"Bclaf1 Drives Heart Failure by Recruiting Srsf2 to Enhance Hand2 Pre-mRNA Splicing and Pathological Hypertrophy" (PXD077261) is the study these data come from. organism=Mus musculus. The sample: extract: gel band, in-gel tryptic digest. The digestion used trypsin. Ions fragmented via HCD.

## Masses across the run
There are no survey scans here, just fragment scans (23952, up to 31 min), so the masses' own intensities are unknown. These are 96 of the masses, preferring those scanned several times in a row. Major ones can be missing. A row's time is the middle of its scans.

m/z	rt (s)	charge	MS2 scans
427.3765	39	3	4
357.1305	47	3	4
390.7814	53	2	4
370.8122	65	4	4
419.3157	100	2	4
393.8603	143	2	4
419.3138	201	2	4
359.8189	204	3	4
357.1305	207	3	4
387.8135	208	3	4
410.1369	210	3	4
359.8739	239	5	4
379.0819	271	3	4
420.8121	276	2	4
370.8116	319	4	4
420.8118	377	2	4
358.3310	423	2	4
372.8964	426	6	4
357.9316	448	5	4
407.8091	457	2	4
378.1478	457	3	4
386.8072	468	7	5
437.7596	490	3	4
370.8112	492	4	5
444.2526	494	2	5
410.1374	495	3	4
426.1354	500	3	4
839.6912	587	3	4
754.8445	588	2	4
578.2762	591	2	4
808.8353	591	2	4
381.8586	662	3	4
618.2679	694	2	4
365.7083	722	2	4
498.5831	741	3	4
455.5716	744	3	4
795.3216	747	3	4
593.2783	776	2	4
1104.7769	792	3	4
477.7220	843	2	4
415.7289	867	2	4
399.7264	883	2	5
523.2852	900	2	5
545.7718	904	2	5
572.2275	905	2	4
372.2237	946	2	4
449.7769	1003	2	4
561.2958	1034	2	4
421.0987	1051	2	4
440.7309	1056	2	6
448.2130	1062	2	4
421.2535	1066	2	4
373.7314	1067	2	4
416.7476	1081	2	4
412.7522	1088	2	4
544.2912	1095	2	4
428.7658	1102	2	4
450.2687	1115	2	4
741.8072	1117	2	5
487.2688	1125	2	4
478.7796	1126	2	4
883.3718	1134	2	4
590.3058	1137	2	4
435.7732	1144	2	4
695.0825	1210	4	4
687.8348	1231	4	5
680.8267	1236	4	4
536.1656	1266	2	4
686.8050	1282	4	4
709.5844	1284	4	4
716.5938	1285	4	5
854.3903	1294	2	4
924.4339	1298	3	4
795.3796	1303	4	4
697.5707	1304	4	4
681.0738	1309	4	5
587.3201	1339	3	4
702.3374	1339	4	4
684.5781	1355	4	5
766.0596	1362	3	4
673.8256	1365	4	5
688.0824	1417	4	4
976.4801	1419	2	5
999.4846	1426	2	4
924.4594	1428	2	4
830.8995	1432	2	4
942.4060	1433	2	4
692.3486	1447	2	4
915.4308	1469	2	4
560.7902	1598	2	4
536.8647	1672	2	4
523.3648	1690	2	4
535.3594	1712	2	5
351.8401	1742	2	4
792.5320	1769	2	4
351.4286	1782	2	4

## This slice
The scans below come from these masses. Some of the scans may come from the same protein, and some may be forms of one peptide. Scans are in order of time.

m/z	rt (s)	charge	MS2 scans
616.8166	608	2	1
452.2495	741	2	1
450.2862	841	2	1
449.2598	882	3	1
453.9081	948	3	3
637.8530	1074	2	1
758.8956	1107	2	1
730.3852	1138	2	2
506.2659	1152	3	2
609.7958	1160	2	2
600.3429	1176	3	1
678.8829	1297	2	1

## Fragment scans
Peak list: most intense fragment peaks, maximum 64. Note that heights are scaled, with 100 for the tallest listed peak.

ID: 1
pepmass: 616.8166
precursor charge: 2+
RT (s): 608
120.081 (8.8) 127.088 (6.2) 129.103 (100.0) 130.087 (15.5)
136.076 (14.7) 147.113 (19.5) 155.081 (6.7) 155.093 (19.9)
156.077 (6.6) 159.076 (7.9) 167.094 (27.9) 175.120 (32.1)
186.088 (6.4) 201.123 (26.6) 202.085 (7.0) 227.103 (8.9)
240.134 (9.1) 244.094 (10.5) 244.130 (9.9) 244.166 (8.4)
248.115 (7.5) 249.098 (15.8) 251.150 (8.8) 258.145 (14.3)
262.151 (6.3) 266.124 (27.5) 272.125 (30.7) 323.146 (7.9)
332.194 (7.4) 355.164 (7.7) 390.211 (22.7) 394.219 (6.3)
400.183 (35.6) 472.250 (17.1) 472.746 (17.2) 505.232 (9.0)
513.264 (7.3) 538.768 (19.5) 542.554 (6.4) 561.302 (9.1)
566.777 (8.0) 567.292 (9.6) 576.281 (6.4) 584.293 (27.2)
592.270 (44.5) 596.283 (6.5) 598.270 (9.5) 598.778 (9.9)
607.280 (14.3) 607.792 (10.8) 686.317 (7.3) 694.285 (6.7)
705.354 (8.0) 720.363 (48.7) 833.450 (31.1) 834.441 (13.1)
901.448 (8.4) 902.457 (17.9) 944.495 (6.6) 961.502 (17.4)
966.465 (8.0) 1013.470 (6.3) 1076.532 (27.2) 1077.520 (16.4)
What each peak is:
y1	175.120
y2	262.151
y3	390.211
y4	505.232
y5	592.270
y6	720.363
y7	833.450
y8	961.502
y9	1076.532
y9(2+)	538.768
b2	272.125
b3	400.183
b4	513.264
y8-NH3	944.495
y8-H2O(2+)	472.250
y8-NH3(2+)	472.746
a1	129.103
a2	244.130
int(DQ)	244.094
ID: (cam)-VDQLKSDQSR
Certainty: 90%
Lower-ranked matches: none
Protein: Keratin, type II cytoskeletal 1 (KRT1, P04264, Homo sapiens) (or a close relative), a common contaminant

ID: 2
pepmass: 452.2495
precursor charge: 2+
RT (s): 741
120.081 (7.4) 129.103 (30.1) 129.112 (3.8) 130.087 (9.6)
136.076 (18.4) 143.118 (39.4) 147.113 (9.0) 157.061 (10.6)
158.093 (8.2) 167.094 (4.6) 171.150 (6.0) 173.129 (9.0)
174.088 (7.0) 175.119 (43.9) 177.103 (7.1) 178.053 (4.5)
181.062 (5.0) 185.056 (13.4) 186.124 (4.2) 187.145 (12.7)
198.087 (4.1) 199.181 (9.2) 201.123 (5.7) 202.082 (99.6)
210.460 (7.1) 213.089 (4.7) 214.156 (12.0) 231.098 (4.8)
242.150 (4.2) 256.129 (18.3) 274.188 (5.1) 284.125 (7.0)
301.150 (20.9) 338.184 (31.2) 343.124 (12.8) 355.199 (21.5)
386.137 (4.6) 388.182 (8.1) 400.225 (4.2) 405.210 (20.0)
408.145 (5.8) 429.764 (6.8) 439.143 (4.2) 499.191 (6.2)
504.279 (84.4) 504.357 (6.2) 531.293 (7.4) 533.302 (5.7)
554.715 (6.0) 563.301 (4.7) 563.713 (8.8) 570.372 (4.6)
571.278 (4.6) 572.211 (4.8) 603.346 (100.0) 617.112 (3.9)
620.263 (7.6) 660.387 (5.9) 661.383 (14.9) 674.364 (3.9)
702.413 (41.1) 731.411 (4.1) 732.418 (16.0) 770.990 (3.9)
What each peak is:
y1	175.119
y3	405.210
y4	504.279
y5	603.346
y6	702.413
b2	202.082
b3	301.150
y1-NH3	158.093
y3-NH3	388.182
b2-NH3	185.056
b3-NH3	284.125
a2	174.088
int(VT-CO)	173.129
int(VT)	201.123
int(TE-H2O)	213.089
int(TE)	231.098
immonium R	129.112
ID: SNVVVTER
Certainty: 99%
Lower-ranked matches: none
Protein: Desmoglein-1 (DSG1, Q02413, Homo sapiens) (or a close relative), a common contaminant

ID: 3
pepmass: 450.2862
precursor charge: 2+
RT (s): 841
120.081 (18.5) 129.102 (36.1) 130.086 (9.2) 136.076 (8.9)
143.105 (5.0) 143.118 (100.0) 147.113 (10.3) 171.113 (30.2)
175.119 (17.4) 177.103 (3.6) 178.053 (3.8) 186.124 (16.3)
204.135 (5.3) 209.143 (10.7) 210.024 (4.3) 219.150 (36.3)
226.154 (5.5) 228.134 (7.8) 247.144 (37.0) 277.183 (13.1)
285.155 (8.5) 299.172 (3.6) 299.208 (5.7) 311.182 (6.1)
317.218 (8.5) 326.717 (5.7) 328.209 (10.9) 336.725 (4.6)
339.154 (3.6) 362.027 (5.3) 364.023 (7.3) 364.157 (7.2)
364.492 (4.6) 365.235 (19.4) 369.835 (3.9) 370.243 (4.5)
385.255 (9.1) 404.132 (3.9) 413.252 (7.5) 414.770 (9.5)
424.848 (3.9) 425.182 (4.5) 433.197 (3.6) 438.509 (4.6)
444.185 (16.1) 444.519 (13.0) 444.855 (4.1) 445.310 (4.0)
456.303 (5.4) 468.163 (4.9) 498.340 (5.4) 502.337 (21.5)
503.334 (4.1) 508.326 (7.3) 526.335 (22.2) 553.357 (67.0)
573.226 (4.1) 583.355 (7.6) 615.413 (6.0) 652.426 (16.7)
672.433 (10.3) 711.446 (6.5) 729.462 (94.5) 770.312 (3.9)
What each peak is:
y1	147.113
y2	204.135
y3	317.218
y4	445.310
y5	502.337
y6	615.413
y7(2+)	336.725
y8	729.462
y8(2+)	365.235
y9(2+)	414.770
b2	171.113
b3	228.134
b4	285.155
b7	583.355
y1-H2O	129.102
y1-NH3	130.086
y2-H2O	186.124
y3-H2O	299.208
y7-NH3(2+)	328.209
a2	143.118
ID: AVGGLGKLGK
Certainty: 99%
Lower-ranked matches: none
Protein: Dermcidin (DCD, P81605, Homo sapiens), a common contaminant

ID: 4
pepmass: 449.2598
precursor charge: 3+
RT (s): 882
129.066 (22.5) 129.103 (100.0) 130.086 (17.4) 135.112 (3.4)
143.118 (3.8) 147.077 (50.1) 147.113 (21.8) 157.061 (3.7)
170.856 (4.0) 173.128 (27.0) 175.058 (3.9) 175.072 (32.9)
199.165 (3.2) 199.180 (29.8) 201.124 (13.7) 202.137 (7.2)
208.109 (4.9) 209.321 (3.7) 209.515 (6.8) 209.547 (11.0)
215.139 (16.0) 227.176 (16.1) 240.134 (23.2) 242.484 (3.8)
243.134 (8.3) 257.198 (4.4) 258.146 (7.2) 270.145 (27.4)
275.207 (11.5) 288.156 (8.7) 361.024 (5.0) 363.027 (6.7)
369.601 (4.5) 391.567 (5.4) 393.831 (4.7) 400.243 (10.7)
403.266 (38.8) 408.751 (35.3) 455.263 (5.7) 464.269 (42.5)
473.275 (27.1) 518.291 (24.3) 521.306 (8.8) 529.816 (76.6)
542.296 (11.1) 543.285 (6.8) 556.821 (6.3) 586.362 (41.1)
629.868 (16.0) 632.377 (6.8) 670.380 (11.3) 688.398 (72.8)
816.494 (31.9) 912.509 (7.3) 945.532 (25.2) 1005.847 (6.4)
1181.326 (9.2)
What each peak is:
y1	147.113
y2	275.207
y4	403.266
y4(2+)	202.137
y5	518.291
y7	688.398
y8	816.494
y8(2+)	408.751
y9	945.532
y9(2+)	473.275
y10(2+)	529.816
y11(2+)	586.362
y12(2+)	629.868
b2	175.072
b3	288.156
y1-H2O	129.103
y1-NH3	130.086
y2-H2O	257.198
y7-H2O	670.380
y8-NH3(2+)	400.243
y9-H2O(2+)	464.269
y10-NH3(2+)	521.306
b2-H2O	157.061
b3-H2O	270.145
a2	147.077
int(GA)	129.066
int(SL-CO)	173.128
int(LL-CO)	199.180
int(SL)	201.124
int(LE-CO)	215.139
int(LL)	227.176
int(EK-H2O)	240.134
int(LE)	243.134
int(EK)	258.146
ID: SSLLEKGLDGAKK
Certainty: 99%
Lower-ranked matches: none
Protein: Dermcidin (DCD, P81605, Homo sapiens), a common contaminant

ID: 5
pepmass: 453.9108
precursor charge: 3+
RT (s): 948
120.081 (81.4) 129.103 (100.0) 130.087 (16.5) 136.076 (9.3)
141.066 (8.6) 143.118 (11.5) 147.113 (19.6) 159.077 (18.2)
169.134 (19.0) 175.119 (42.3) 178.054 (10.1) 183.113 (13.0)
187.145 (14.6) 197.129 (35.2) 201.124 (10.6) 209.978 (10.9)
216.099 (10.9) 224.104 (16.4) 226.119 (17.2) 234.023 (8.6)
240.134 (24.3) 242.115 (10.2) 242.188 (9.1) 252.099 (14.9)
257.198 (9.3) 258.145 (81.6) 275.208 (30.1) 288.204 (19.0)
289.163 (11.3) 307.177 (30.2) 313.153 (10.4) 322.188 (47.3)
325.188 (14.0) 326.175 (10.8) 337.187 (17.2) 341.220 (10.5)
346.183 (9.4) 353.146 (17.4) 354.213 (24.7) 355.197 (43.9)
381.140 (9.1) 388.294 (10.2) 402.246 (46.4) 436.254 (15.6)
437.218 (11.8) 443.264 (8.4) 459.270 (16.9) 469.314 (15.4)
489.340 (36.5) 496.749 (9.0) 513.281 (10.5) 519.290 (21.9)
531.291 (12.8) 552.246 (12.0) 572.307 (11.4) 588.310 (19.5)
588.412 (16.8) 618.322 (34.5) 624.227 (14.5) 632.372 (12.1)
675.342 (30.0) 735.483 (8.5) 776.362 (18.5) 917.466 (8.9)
What each peak is:
y1	175.119
y2	289.163
y3	402.246
y4	588.310
y5	675.342
y7	917.466
b4	443.264
b5	572.307
b3-NH3	313.153
ID: NSKIEISE(cam)LNR
Certainty: 25%
Lower-ranked matches: NSKIE(cam)ISELNR (5%)
The peaks do not settle the modification site.
Protein: Keratin, type II cytoskeletal 1 (KRT1, P04264, Homo sapiens) (or a close relative), a common contaminant, if the peptide is right

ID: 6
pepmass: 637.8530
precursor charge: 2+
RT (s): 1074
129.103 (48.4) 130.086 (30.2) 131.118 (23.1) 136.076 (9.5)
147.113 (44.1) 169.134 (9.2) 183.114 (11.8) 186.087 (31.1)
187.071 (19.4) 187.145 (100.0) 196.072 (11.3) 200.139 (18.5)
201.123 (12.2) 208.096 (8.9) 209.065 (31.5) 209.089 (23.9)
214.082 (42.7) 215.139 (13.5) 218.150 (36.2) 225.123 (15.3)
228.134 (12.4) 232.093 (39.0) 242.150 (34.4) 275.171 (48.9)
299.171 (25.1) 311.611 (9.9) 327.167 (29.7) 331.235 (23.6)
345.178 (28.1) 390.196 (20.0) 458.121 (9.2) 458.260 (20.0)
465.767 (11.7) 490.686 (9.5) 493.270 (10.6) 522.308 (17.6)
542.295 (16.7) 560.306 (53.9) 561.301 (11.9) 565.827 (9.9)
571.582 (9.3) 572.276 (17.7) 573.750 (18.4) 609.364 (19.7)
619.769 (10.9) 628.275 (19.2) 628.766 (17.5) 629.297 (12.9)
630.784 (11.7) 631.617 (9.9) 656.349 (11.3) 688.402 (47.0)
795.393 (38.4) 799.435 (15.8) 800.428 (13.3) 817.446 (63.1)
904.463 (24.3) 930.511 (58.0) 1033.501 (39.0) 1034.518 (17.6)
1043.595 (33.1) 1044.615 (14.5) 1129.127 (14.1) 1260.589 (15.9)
What each peak is:
y1	147.113
y2	218.150
y3	275.171
y4	390.196
y6	560.306
y7	688.402
y8	817.446
y9	930.511
y9(2+)	465.767
y10	1043.595
y10(2+)	522.308
y11(2+)	565.827
b2	232.093
b3	345.178
b4	458.260
y1-H2O	129.103
y1-NH3	130.086
y2-H2O	200.139
y2-NH3	201.123
y6-H2O	542.295
y8-H2O	799.435
y8-NH3	800.428
b2-H2O	214.082
b3-H2O	327.167
ID: (cam)-SSLLEKGLDGAK
Certainty: 90%
Lower-ranked matches: none
Protein: Dermcidin (DCD, P81605, Homo sapiens), a common contaminant

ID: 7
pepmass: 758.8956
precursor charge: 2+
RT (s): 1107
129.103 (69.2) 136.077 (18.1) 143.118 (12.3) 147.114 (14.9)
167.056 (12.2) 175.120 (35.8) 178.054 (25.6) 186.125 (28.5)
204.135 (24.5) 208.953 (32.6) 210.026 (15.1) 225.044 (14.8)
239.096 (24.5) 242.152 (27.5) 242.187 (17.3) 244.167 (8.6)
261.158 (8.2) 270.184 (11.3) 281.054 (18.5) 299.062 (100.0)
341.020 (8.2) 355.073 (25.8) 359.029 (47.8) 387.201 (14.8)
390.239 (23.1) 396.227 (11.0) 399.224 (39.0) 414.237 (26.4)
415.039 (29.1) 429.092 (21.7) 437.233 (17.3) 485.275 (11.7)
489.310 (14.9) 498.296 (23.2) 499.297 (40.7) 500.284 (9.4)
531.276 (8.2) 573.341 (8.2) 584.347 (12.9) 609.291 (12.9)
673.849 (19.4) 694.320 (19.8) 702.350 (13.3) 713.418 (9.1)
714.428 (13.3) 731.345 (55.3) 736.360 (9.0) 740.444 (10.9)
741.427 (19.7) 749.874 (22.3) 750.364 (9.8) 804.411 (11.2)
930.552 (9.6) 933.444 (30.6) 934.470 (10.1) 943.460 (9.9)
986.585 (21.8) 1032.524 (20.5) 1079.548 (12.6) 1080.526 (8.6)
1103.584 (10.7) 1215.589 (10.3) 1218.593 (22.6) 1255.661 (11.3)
What each peak is:
y1	147.114
y2	204.135
y4	390.239
y7	804.411
y9	1032.524
y11	1218.593
y12(2+)	673.849
y13(2+)	702.350
b4	414.237
b5	485.275
b6	584.347
y1-H2O	129.103
y2-H2O	186.125
b4-H2O	396.227
a2	143.118
ID: LGKDAVEDLE(cam)SVGK
Certainty: 35%
Lower-ranked matches: LGKDAVED(cam)LESVGK (35%)
The peaks do not settle the modification site.
Protein: Dermcidin (DCD, P81605, Homo sapiens), a common contaminant, if the peptide is right

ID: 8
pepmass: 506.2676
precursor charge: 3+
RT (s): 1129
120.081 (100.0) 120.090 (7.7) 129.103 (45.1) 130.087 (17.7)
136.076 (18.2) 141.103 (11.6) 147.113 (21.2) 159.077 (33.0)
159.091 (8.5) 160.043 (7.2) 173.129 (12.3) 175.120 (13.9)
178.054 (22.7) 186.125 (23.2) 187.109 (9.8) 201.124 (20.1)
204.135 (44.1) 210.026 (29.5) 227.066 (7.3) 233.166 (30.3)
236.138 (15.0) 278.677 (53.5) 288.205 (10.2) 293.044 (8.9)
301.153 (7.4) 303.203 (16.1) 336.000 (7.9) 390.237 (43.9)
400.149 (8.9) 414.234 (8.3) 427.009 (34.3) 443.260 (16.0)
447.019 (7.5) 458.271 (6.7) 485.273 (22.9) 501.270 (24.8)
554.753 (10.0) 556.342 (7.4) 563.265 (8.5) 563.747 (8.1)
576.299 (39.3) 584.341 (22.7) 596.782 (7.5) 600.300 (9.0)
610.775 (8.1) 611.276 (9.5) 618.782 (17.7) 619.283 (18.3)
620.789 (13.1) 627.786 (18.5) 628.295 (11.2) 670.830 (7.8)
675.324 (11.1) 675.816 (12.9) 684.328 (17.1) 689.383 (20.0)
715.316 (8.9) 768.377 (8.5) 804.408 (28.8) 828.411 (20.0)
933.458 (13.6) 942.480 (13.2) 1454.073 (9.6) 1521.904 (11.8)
What each peak is:
y1	147.113
y2	204.135
y3	303.203
y4	390.237
y5	576.299
y6	689.383
y7	804.408
y8	933.458
b4	414.234
b5	485.273
b6	584.341
b8	828.411
y1-H2O	129.103
y1-NH3	130.087
y2-H2O	186.125
y2-NH3	187.109
b3-H2O(2+)	141.103
int(GKD)	301.153
ID: LGKDAVEDLE(cam)SVGK
Certainty: 90%
Lower-ranked matches: none
Protein: Dermcidin (DCD, P81605, Homo sapiens), a common contaminant

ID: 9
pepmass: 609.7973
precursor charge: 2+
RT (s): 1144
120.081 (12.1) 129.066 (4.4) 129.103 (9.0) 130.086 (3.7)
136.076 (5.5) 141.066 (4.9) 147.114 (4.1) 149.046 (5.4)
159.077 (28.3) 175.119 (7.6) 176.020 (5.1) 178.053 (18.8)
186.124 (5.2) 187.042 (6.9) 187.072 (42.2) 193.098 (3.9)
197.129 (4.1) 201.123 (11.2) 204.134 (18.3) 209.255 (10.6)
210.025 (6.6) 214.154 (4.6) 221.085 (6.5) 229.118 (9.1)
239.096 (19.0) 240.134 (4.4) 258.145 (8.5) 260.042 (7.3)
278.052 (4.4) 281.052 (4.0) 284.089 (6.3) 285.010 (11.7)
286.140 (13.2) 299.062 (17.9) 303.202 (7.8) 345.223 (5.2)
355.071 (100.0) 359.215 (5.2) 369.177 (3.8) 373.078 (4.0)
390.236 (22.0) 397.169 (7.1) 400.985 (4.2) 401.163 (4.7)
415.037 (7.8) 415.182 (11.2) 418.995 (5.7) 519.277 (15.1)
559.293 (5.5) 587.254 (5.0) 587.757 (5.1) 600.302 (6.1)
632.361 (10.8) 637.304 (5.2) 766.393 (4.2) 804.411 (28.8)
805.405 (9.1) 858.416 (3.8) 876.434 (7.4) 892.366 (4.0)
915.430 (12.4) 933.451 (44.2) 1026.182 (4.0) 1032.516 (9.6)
Compared with scan 8, the neutral mass is about 298.20 Da lighter. Recurring here: that scan's y1, y2, y3, y4, y7 and y8. Moved by the same mass: that scan's b5 to 187.072 (b2 here), b6 to 286.140 (b3 here).
What each peak is:
y1	147.114
y2	204.134
y3	303.202
y4	390.236
y5	519.277
y6	632.361
y7	804.411
y8	933.451
y9	1032.516
b2	187.072
b3	286.140
b4	415.182
y1-H2O	129.103
y1-NH3	130.086
y2-H2O	186.124
b4-H2O	397.169
a2	159.077
a3	258.145
int(VE-CO)	201.123
int(VE)	229.118
int(VED(cam))	401.163
ID: DAVED(cam)LESVGK
Certainty: 90%
Lower-ranked matches: none
Protein: Dermcidin (DCD, P81605, Homo sapiens), a common contaminant

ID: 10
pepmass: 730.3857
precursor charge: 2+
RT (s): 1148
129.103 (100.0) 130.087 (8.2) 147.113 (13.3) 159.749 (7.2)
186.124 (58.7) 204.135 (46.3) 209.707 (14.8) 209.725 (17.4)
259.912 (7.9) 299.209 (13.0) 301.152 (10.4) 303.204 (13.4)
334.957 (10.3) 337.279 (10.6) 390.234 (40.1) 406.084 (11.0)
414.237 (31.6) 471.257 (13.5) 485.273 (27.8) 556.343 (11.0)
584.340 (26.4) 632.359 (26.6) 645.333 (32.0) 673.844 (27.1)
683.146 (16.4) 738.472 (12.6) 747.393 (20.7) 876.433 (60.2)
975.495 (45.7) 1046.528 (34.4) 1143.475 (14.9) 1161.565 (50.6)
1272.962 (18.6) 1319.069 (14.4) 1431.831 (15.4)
Relative to scan 8, this peptide measures about 57.02 Da lighter. Recurring here: scan 8's b4, b5, b6, y1, y2, y3 and y4. Shifted by that mass: scan 8's y6 to 632.359, y7 to 747.393, y8 to 876.433.
What each peak is:
y1	147.113
y2	204.135
y3	303.204
y4	390.234
y6	632.359
y7	747.393
y8	876.433
y9	975.495
y10	1046.528
y11	1161.565
y12(2+)	645.333
y13(2+)	673.844
b3	299.209
b4	414.237
b5	485.273
b6	584.340
b9(2+)	471.257
y1-H2O	129.103
y1-NH3	130.087
y2-H2O	186.124
a6	556.343
int(GKD)	301.152
ID: LGKDAVEDLESVGK
Certainty: 99%
Lower-ranked matches: none
Protein: Dermcidin (DCD, P81605, Homo sapiens), a common contaminant

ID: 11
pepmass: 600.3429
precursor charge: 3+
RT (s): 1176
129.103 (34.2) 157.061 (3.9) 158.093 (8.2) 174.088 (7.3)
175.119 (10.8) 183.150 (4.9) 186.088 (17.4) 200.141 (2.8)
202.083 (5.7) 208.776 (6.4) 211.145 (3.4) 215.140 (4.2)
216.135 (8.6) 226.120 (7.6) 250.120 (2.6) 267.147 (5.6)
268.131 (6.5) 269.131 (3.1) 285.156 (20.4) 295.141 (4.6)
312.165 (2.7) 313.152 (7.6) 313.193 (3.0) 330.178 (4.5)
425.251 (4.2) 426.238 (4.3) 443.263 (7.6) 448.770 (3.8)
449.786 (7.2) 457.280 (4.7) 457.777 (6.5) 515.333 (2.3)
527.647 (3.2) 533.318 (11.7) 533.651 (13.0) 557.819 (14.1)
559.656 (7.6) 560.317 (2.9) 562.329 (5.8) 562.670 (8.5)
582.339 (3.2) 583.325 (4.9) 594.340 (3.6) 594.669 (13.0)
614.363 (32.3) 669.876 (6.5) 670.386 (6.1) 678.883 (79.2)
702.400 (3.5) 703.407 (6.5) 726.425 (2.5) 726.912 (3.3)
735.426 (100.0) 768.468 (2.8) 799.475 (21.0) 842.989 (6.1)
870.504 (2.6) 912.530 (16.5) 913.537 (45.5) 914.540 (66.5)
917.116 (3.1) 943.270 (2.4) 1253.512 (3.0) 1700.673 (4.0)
What each peak is:
y1	175.119
y4	515.333
y7(2+)	449.786
y9(2+)	557.819
y10(2+)	614.363
y11(2+)	678.883
y12(2+)	735.426
y13(2+)	799.475
y13(3+)	533.318
y14(2+)	842.989
y14(3+)	562.329
b2	202.083
b3	330.178
b4	443.263
y1-NH3	158.093
y11-H2O(2+)	669.876
y12-H2O(2+)	726.425
y12-NH3(2+)	726.912
b3-H2O	312.165
b3-NH3	313.152
b4-H2O	425.251
b4-NH3	426.238
a2	174.088
precursor-H2O(3+)	594.340
precursor-NH3(3+)	594.669
int(SK)	216.135
y13(3+)+i	533.651
ID: NSKIEISELNRVIQR
Certainty: 99%
Lower-ranked matches: none
Protein: Keratin, type II cytoskeletal 1 (KRT1, P04264, Homo sapiens) (or a close relative), a common contaminant

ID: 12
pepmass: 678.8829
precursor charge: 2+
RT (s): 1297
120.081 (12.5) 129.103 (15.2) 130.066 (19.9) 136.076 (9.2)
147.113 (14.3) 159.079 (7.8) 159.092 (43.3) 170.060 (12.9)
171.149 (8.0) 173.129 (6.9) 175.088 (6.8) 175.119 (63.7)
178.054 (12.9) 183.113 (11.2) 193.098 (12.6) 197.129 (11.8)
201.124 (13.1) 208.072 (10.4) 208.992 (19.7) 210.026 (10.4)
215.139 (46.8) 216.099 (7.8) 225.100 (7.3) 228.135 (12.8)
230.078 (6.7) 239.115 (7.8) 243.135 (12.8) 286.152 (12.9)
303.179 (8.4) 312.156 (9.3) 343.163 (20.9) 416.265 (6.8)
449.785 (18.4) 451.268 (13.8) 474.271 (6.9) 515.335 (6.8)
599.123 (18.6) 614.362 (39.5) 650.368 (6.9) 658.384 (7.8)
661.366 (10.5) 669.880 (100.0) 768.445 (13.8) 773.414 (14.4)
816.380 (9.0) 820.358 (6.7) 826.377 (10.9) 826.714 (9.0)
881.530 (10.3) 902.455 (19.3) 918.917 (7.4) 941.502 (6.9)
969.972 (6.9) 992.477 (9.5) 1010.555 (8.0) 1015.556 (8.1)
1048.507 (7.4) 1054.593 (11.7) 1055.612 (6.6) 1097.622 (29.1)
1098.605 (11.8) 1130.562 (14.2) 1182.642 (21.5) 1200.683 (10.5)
Relative to scan 11, this peptide measures about 442.26 Da lighter. The peaks in common include scan 11's y1, y4, y7(2+) and y10(2+).
What each peak is:
y1	175.119
y2	303.179
y3	416.265
y4	515.335
y7(2+)	449.785
y10(2+)	614.362
b2	243.135
b8	941.502
b9	1054.593
b10	1182.642
y2-NH3	286.152
y6-NH3	768.445
y7-NH3	881.530
y9-NH3	1097.622
b3-H2O	312.156
a2	215.139
precursor-H2O(2+)	669.880
int(IS-CO)	173.129
int(IS-H2O)	183.113
int(IS)	201.124
int(LN)	228.135
ID: EISELNRVIQR
Certainty: 99%
Lower-ranked matches: none
Protein: Keratin, type II cytoskeletal 1 (KRT1, P04264, Homo sapiens) (or a close relative), a common contaminant

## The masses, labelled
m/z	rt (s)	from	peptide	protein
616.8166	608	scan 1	(cam)-VDQLKSDQSR	KRT1 of Homo sapiens (or a close relative), a contaminant
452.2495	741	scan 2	SNVVVTER	DSG1 of Homo sapiens (or a close relative), a contaminant
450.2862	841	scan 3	AVGGLGKLGK	DCD of Homo sapiens, a contaminant
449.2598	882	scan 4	SSLLEKGLDGAKK	DCD of Homo sapiens, a contaminant
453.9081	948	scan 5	NSKIEISE(cam)LNR (only a guess)	KRT1 of Homo sapiens (or a close relative), a contaminant, if the peptide is right
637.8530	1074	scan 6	(cam)-SSLLEKGLDGAK	DCD of Homo sapiens, a contaminant
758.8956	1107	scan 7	LGKDAVEDLE(cam)SVGK (only a guess)	DCD of Homo sapiens, a contaminant, if the peptide is right
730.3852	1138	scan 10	LGKDAVEDLESVGK	DCD of Homo sapiens, a contaminant
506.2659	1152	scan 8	LGKDAVEDLE(cam)SVGK	DCD of Homo sapiens, a contaminant
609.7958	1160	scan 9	DAVED(cam)LESVGK	DCD of Homo sapiens, a contaminant
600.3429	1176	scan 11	NSKIEISELNRVIQR	KRT1 of Homo sapiens (or a close relative), a contaminant
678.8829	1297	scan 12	EISELNRVIQR	KRT1 of Homo sapiens (or a close relative), a contaminant

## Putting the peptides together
- Scans 1, 11 and 12: 3 peptides of Keratin, type II cytoskeletal 1 (KRT1, P04264, Homo sapiens), a common contaminant. These scans cover residues 242-251 and 393-407 of its 644 residues. Scan 5 may belong here too.
- Scans 3, 4, 6, 8, 9 and 10: 5 peptides of Dermcidin (DCD, P81605, Homo sapiens), a common contaminant. These scans cover residues 63-96 of its 110 residues. Scan 7 may belong here too.